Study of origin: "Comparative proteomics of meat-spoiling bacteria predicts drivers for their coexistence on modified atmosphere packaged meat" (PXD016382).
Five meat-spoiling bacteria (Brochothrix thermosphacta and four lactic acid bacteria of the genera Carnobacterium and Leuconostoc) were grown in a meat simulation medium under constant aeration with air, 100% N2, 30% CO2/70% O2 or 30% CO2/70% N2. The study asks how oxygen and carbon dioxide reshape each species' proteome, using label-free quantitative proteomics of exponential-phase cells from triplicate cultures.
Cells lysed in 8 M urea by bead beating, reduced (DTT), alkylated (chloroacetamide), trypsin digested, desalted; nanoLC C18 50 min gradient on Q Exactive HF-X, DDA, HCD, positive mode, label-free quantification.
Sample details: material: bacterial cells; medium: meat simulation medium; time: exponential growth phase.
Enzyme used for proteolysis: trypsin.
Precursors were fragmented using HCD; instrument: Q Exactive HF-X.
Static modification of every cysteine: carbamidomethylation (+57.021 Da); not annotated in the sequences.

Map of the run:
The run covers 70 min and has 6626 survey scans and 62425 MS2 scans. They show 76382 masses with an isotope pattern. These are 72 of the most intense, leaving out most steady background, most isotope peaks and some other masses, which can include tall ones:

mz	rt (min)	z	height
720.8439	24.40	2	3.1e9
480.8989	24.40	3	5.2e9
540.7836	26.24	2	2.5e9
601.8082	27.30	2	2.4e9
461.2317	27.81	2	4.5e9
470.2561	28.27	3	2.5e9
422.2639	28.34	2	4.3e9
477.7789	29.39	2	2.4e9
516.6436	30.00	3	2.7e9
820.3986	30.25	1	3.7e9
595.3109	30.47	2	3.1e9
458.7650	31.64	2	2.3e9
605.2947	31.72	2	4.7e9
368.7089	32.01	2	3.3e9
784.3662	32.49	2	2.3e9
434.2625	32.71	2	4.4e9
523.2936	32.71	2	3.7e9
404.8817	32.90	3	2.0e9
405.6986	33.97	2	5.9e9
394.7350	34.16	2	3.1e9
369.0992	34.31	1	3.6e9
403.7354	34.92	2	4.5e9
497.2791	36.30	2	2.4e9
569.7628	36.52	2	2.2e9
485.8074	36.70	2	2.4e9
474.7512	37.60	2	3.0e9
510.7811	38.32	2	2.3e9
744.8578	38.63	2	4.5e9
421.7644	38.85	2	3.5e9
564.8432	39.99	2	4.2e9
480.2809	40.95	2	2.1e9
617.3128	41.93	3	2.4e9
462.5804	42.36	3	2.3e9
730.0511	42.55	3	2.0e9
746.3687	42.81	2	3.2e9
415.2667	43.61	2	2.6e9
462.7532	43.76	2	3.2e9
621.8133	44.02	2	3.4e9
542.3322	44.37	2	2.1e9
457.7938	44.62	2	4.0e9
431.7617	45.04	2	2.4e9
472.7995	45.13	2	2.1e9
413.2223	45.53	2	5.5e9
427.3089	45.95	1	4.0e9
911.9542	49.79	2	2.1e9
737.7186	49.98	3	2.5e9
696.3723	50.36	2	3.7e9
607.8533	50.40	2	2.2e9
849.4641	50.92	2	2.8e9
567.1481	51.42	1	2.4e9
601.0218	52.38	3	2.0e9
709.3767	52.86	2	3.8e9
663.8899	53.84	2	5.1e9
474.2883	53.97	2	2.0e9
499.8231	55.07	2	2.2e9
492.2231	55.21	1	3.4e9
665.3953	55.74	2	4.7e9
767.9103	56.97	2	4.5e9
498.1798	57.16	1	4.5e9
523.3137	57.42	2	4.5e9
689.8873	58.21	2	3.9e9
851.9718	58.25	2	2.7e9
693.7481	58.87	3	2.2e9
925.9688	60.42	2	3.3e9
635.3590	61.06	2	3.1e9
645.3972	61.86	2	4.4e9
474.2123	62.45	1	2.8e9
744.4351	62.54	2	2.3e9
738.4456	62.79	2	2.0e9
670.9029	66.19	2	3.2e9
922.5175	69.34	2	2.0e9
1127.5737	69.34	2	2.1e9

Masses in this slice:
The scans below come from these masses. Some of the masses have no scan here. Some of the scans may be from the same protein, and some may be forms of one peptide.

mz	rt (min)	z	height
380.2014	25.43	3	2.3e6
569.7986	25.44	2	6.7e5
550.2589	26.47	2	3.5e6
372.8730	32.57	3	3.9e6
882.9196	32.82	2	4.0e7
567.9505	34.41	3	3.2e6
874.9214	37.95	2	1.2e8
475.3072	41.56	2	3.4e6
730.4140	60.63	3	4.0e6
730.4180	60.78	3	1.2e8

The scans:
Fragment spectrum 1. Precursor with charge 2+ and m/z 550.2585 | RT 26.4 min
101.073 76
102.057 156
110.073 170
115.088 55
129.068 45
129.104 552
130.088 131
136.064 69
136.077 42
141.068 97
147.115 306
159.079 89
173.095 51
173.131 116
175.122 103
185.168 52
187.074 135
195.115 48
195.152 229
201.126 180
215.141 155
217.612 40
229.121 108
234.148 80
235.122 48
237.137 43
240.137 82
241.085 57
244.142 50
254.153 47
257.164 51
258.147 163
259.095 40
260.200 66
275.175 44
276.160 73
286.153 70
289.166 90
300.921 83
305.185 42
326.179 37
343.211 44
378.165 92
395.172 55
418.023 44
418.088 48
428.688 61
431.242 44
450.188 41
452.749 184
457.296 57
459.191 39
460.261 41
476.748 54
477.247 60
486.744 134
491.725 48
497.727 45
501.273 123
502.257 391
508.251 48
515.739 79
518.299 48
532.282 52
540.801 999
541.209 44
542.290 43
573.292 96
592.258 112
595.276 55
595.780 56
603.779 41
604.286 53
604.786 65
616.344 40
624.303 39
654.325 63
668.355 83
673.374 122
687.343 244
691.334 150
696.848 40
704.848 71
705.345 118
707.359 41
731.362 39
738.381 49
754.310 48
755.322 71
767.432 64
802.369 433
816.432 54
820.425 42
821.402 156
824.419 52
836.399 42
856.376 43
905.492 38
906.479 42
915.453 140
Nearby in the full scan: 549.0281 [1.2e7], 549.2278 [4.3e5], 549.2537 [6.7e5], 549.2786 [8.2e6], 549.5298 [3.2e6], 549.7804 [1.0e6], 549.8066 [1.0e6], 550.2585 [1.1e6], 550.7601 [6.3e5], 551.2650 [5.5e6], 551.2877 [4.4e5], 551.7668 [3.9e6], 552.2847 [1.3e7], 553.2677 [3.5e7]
Peak assignments:
175.12 y1
289.17 y2
592.26 y5
705.35 y6
395.17 b4
508.25 b5
115.09 a2
110.07 immonium H
Likeliest peptide: AADHIGMDNR - 90%
Source protein: histidine kinase (RAK27_01990, A0AAW9K1Y0)

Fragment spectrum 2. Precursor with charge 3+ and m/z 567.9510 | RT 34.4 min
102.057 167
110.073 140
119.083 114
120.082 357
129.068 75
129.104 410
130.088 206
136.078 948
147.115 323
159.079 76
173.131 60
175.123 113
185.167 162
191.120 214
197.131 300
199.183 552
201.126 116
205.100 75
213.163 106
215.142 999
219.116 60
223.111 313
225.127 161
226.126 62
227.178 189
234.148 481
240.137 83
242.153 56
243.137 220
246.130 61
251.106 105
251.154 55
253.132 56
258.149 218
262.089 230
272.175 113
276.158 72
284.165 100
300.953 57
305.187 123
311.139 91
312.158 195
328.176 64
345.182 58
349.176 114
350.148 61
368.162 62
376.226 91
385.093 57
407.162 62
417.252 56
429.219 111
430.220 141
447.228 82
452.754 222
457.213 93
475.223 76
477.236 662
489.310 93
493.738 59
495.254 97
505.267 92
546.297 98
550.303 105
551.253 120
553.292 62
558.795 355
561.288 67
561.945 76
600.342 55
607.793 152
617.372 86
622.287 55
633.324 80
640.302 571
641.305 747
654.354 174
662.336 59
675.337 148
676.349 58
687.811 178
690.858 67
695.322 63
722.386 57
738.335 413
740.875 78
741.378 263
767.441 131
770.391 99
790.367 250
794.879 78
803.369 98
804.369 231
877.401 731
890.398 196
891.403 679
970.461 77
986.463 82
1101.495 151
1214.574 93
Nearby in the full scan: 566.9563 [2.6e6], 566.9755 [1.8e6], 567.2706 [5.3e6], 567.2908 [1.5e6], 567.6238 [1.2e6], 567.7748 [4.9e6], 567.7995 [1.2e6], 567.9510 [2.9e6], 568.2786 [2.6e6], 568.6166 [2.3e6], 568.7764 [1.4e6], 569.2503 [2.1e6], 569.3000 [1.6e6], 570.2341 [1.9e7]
Peak assignments:
147.12 y1
276.16 y2
505.27 y5
633.32 y6
770.39 y7
986.46 y9
493.74 y9^2+
1101.50 y10
551.25 y10^2+
1214.57 y11
607.79 y11^2+
687.81 y12^2+
738.34 y13^2+
794.88 y14^2+
227.18 b2
129.10 y1-H2O
130.09 y1-NH3
258.15 y2-H2O
641.31 b11-NH3^2+
199.18 a2
561.95 precursor-H2O^3+
102.06 immonium E
110.07 immonium H
Likeliest peptide: LLTCIDSEHQTGAEK - 99%
Source protein: histidine kinase (RAK27_01990, A0AAW9K1Y0)

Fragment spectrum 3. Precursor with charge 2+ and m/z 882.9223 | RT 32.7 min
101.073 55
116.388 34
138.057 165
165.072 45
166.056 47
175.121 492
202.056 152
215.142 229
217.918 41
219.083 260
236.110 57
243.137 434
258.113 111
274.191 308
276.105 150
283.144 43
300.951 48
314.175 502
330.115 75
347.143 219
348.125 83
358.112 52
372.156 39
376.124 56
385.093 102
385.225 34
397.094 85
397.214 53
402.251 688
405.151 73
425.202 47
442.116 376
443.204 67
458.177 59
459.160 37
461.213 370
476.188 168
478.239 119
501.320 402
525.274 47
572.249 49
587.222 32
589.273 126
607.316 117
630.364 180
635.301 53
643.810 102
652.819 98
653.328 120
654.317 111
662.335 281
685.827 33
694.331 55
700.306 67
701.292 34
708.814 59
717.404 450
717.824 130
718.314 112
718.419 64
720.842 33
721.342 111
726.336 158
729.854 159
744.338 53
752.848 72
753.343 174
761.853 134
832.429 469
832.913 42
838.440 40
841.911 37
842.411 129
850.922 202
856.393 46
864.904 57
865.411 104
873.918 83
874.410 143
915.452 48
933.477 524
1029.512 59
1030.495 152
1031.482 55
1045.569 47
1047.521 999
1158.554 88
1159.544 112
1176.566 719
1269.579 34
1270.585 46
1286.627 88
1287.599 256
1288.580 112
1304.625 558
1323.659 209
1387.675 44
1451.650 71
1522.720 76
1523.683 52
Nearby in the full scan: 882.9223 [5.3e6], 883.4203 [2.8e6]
Peak assignments:
175.12 y1
274.19 y2
402.25 y3
501.32 y4
630.36 y5
717.40 y6
832.43 y7
933.48 y8
1047.52 y9
1176.57 y10
1304.63 y11
652.82 y11^2+
1451.65 y12
726.34 y12^2+
761.85 y13^2+
243.14 b2
314.18 b3
461.21 b4
589.27 b5
718.31 b6
385.23 y3-NH3
1029.51 y9-H2O
1030.50 y9-NH3
1158.55 y10-H2O
1159.54 y10-NH3
1287.60 y11-NH3
643.81 y11-H2O^2+
694.33 y12-CH4SO^2+
717.82 y12-NH3^2+
729.85 y13-CH4SO^2+
752.85 y13-H2O^2+
753.34 y13-NH3^2+
397.21 b4-CH4SO
443.20 b4-H2O
525.27 b5-CH4SO
572.25 b5-NH3
654.32 b6-CH4SO
700.31 b6-H2O
701.29 b6-NH3
215.14 a2
850.92 precursor-CH4SO^2+
873.92 precursor-H2O^2+
874.41 precursor-NH3^2+
219.08 int(AM(+15.99))
258.11 int(QE)
276.11 int(M(+15.99)Q)
330.12 int(EAM(+15.99)-H2O)
347.14 int(AM(+15.99)Q)
348.13 int(EAM(+15.99))
372.16 int(QEN)
405.15 int(M(+15.99)QE)
476.19 int(EAM(+15.99)Q)
101.07 immonium Q
Likeliest peptide: LEAM(+15.99)QENTDSEVQVR - 99%
Source protein: YkuJ family protein (RAK27_07410, A0AAW9JXX5)

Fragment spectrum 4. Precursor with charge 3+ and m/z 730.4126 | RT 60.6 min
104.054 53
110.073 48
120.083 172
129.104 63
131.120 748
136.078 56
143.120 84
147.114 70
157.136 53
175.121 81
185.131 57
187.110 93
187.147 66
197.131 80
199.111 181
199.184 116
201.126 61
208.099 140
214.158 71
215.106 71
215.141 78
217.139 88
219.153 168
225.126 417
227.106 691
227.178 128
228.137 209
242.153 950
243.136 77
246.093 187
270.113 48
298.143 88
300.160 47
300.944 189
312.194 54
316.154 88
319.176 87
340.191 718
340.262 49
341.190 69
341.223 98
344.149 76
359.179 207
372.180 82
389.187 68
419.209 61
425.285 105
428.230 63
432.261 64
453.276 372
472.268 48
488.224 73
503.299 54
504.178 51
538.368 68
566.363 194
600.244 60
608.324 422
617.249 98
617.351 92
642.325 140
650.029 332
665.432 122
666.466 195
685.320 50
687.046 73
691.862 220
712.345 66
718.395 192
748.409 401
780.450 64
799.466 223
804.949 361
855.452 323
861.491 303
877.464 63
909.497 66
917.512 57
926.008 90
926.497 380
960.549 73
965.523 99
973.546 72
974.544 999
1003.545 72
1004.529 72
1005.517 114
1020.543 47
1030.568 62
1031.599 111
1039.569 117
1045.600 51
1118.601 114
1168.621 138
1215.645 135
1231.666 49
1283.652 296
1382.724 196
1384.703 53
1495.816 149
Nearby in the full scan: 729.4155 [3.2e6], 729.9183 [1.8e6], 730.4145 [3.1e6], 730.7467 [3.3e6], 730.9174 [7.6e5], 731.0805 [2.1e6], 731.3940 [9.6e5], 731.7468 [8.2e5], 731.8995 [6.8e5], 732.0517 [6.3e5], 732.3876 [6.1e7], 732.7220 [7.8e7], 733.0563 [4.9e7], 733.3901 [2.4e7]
Peak assignments:
175.12 y1
319.18 y3
432.26 y4
503.30 y5
617.35 y6
718.40 y7
855.45 y8
428.23 y8^2+
926.50 y9
1039.57 y10
1168.62 y11
1283.65 y12
642.33 y12^2+
1382.72 y13
691.86 y13^2+
1495.82 y14
748.41 y14^2+
804.95 y15^2+
861.49 y16^2+
926.01 y17^2+
974.54 y18^2+
650.03 y18^3+
242.15 b2
965.52 y18-H2O^2+
225.13 b2-NH3
214.16 a2
340.19 int(PEI)
340.26 int(IIL)
344.15 int(VDE)
453.28 int(PEII)
566.36 int(PEIIL)
665.43 int(PEIILV)
110.07 immonium H
Likeliest peptide: LQPEIILVDELAHTNALGSR - 99%
Source protein: histidine kinase (RAK27_01990, A0AAW9K1Y0)

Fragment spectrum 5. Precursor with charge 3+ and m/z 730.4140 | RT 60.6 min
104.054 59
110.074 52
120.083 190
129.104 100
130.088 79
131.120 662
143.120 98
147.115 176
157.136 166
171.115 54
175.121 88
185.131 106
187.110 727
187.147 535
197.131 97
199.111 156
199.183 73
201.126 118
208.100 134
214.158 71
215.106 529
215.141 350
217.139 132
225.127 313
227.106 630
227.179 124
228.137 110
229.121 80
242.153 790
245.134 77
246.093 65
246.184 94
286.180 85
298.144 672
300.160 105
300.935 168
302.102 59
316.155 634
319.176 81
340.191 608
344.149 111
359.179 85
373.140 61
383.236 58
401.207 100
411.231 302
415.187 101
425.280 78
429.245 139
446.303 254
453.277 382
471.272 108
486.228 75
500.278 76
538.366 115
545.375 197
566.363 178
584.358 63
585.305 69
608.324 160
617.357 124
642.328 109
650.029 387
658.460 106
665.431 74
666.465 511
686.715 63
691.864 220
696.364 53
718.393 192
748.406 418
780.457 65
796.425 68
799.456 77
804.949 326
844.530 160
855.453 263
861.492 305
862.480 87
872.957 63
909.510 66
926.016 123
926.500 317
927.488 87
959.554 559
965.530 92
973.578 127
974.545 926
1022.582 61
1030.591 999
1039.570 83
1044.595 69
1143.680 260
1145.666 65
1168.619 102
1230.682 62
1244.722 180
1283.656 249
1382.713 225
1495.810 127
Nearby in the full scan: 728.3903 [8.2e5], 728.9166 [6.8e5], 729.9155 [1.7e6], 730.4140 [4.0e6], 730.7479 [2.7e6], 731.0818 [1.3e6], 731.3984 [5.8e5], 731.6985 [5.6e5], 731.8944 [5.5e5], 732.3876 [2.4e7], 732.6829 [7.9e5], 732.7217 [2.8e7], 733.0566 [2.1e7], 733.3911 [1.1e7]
Same precursor as scan 4 and at about the same time. Shared peaks include that scan's y13^2+, y14, y14^2+, y15^2+, y16^2+, y17^2+, y18^2+ and y18^3+.
Peak assignments:
175.12 y1
319.18 y3
718.39 y7
855.45 y8
926.50 y9
1039.57 y10
1168.62 y11
1283.66 y12
642.33 y12^2+
1382.71 y13
691.86 y13^2+
1495.81 y14
748.41 y14^2+
804.95 y15^2+
861.49 y16^2+
926.02 y17^2+
974.55 y18^2+
650.03 y18^3+
242.15 b2
796.43 y15-NH3^2+
965.53 y18-H2O^2+
225.13 b2-NH3
214.16 a2
340.19 int(PEI)
344.15 int(VDE)
453.28 int(PEII)
566.36 int(PEIIL)
665.43 int(PEIILV)
110.07 immonium H
Likeliest peptide: LQPEIILVDELAHTNALGSR - 99%
Source protein: histidine kinase (RAK27_01990, A0AAW9K1Y0)
Apparently also in the isolation window: DVTLADDAIVSLVK (2+), giving y1 147.12, b2 215.11, y2 246.18, b3 316.16, y4 446.30, b5 500.28, y5 545.38, y6 658.46, y8 844.53, y9 959.55, y10 1030.59, y11 1143.68, y12 1244.72

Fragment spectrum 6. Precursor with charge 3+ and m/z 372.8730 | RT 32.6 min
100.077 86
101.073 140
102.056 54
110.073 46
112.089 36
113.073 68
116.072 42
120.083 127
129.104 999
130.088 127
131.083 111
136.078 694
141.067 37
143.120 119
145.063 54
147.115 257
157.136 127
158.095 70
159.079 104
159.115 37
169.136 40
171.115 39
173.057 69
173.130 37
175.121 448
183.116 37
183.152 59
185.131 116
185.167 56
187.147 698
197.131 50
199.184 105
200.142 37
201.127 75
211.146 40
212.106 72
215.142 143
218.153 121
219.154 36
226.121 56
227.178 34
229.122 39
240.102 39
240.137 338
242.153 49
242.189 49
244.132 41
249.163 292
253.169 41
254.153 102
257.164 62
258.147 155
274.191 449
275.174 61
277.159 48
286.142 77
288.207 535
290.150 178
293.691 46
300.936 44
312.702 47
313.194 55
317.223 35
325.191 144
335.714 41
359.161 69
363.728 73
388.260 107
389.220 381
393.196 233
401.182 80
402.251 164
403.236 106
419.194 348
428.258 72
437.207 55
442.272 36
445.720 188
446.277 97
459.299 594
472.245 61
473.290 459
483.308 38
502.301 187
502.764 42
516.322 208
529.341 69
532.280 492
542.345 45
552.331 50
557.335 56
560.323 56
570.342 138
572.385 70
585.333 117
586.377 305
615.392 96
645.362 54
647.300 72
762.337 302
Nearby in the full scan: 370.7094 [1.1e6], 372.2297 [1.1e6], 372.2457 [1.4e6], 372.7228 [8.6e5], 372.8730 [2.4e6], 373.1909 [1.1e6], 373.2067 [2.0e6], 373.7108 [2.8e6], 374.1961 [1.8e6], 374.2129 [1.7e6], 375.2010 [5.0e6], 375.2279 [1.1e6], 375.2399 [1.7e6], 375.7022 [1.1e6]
Peak assignments:
175.12 y1
290.15 y2
419.19 y3
532.28 y4
762.34 y6
445.72 y7^2+
227.18 b2
585.33 b5
158.10 y1-NH3
401.18 y3-H2O
437.21 y7-NH3^2+
169.14 b3-H2O^2+
199.18 a2
557.34 a5
102.06 immonium E
112.09 immonium R-NH3
Likeliest peptide: LLKDDIEDR - 99%
Source protein: histidine kinase (RAK27_01990, A0AAW9K1Y0)

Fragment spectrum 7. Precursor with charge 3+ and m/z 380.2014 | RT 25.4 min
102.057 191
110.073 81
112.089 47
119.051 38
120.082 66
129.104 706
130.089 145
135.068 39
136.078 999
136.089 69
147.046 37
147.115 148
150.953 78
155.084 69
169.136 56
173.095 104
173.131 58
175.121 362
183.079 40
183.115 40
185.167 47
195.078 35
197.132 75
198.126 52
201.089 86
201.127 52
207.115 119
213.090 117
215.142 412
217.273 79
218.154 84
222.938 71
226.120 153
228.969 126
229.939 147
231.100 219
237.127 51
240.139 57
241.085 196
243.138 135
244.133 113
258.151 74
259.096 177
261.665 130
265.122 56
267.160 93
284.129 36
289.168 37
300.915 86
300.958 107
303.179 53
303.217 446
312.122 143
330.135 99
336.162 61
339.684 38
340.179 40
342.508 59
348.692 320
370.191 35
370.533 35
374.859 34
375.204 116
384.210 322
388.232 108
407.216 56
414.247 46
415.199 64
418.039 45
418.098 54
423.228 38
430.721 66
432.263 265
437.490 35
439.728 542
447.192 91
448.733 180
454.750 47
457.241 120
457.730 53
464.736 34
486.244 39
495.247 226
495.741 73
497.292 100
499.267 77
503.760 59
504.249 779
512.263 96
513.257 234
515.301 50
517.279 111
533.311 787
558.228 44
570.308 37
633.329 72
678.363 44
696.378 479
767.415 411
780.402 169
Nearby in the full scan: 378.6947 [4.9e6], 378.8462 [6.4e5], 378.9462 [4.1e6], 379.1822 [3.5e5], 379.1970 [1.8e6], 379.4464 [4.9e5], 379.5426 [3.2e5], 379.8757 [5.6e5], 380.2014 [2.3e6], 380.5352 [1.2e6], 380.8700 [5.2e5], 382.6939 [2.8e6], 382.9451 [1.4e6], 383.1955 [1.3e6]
Peak assignments:
175.12 y1
303.22 y2
432.26 y3
533.31 y4
267.16 y4^2+
696.38 y5
348.69 y5^2+
767.42 y6
384.21 y6^2+
448.73 y7^2+
513.26 y8^2+
342.51 y8^3+
243.14 b2
414.25 y3-H2O
515.30 y4-H2O
258.15 y4-H2O^2+
678.36 y5-H2O
339.68 y5-H2O^2+
340.18 y5-NH3^2+
375.20 y6-H2O^2+
439.73 y7-H2O^2+
504.25 y8-H2O^2+
215.14 a2
173.10 int(EA-CO)
183.08 int(EA-H2O)
201.09 int(EA)
213.09 int(TE-H2O)
231.10 int(TE)
237.13 int(YT-CO)
241.09 int(EE-H2O)
259.10 int(EE)
265.12 int(YT)
312.12 int(EEA-H2O)
330.14 int(EEA)
336.16 int(AYT)
102.06 immonium E
112.09 immonium R-NH3
136.08 immonium Y
Likeliest peptide: IEEAYTEKR - 99%
Source protein: histidine kinase (RAK27_01990, A0AAW9K1Y0)

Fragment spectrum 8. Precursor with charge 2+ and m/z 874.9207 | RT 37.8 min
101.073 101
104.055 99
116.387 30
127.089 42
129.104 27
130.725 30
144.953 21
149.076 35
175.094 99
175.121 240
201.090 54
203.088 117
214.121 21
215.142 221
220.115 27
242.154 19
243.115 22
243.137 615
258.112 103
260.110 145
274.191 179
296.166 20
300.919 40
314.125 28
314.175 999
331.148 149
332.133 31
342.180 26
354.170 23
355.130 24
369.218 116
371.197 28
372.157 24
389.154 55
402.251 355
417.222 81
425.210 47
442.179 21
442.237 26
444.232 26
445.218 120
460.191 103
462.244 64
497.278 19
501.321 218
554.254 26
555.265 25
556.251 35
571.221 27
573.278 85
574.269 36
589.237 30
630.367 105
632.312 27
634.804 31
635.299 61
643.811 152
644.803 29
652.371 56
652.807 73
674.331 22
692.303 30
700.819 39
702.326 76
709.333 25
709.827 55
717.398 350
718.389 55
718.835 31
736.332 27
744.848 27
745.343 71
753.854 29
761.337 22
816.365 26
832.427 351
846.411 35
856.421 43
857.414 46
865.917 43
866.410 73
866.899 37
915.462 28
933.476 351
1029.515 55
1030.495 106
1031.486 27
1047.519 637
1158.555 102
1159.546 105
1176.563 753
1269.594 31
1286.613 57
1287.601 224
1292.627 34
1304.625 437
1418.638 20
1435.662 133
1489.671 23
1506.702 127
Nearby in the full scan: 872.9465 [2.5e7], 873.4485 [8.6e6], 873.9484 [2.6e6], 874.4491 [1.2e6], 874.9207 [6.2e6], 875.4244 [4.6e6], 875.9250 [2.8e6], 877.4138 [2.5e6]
Against scan 3, this peptide measures about 16.00 Da lighter. The peaks in common include scan 3's y4, y5, y6, y7, y8, y9, y10 and y11. Moved by the same mass, divided by the ion's charge: that scan's b4 to 445.22, b5 to 573.28, b6 to 702.33, y12 to 1435.66, y13^2+ to 753.85.
Peak assignments:
175.12 y1
274.19 y2
402.25 y3
501.32 y4
630.37 y5
717.40 y6
832.43 y7
933.48 y8
1047.52 y9
1176.56 y10
1304.63 y11
1435.66 y12
1506.70 y13
753.85 y13^2+
243.14 b2
314.18 b3
445.22 b4
573.28 b5
702.33 b6
816.37 b7
915.46 y8-H2O
1029.52 y9-H2O
1030.50 y9-NH3
1158.56 y10-H2O
1159.55 y10-NH3
1286.61 y11-H2O
1287.60 y11-NH3
643.81 y11-H2O^2+
1418.64 y12-NH3
709.33 y12-H2O^2+
709.83 y12-NH3^2+
1489.67 y13-NH3
744.85 y13-H2O^2+
745.34 y13-NH3^2+
296.17 b3-H2O
555.27 b5-H2O
556.25 b5-NH3
215.14 a2
417.22 a4
674.33 a6
865.92 precursor-H2O^2+
866.41 precursor-NH3^2+
175.09 int(AM-CO)
201.09 int(EA)
203.09 int(AM)
258.11 int(QE)
260.11 int(MQ)
331.15 int(AMQ)
332.13 int(EAM)
372.16 int(QEN)
389.15 int(MQE)
460.19 int(EAMQ)
101.07 immonium Q
104.06 immonium M
Likeliest peptide: LEAMQENTDSEVQVR - 99%
Source protein: YkuJ family protein (RAK27_07410, A0AAW9JXX5)

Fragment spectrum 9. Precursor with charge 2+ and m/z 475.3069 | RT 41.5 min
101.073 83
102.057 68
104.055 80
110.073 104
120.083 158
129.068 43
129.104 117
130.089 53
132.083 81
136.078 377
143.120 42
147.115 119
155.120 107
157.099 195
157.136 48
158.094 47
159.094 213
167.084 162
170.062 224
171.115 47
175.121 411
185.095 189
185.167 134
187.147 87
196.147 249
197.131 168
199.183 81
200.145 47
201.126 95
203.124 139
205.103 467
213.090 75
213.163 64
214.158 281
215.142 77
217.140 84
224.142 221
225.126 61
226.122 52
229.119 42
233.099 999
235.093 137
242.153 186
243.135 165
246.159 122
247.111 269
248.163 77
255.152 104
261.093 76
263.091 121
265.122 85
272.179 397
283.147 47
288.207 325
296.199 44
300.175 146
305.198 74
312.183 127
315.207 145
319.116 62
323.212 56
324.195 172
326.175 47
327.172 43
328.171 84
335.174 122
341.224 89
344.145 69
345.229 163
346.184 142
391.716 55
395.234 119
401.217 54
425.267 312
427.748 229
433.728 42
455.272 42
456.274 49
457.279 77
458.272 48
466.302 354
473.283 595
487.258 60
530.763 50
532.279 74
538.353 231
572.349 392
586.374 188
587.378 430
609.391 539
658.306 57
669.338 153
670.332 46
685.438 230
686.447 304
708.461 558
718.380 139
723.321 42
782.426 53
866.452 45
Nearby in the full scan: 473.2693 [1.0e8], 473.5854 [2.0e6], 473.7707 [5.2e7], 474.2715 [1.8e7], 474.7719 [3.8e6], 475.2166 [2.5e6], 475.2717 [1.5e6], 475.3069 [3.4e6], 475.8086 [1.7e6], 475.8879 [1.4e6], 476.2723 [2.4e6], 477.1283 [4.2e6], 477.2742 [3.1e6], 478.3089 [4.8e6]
Peak assignments:
175.12 y1
312.18 y2
425.27 y3
538.35 y4
609.39 y5
305.20 y5^2+
708.46 y6
242.15 b2
341.22 b3
158.09 y1-NH3
224.14 b2-H2O
225.13 b2-NH3
323.21 b3-H2O
324.20 b3-NH3
395.23 b4-NH3
101.07 a1
214.16 a2
466.30 precursor-H2O^2+
110.07 immonium H
Likeliest peptide: QLVAIIHR - 99%
Source protein: YkuJ family protein (RAK27_07410, A0AAW9JXX5)

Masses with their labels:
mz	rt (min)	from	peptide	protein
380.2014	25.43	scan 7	IEEAYTEKR	histidine kinase (A0AAW9K1Y0)
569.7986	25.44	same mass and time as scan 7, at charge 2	IEEAYTEKR	histidine kinase (A0AAW9K1Y0)
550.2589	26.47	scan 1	AADHIGMDNR	histidine kinase (A0AAW9K1Y0)
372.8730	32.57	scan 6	LLKDDIEDR	histidine kinase (A0AAW9K1Y0)
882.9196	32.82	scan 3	LEAM(+15.99)QENTDSEVQVR	YkuJ family protein (A0AAW9JXX5)
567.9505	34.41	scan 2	LLTCIDSEHQTGAEK	histidine kinase (A0AAW9K1Y0)
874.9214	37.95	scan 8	LEAMQENTDSEVQVR	YkuJ family protein (A0AAW9JXX5)
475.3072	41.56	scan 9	QLVAIIHR	YkuJ family protein (A0AAW9JXX5)
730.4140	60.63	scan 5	LQPEIILVDELAHTNALGSR	histidine kinase (A0AAW9K1Y0)
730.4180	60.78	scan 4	LQPEIILVDELAHTNALGSR	histidine kinase (A0AAW9K1Y0)

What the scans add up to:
- Scans 1, 2, 4, 5, 6 and 7: 5 peptides of histidine kinase (RAK27_01990, A0AAW9K1Y0). These scans cover residues 104-123, 228-246, 251-265 and 354-362 of its 897 residues.
- Scans 3, 8 and 9: 2 peptides of YkuJ family protein (RAK27_07410, A0AAW9JXX5). These scans cover residues 5-27 of its 77 residues.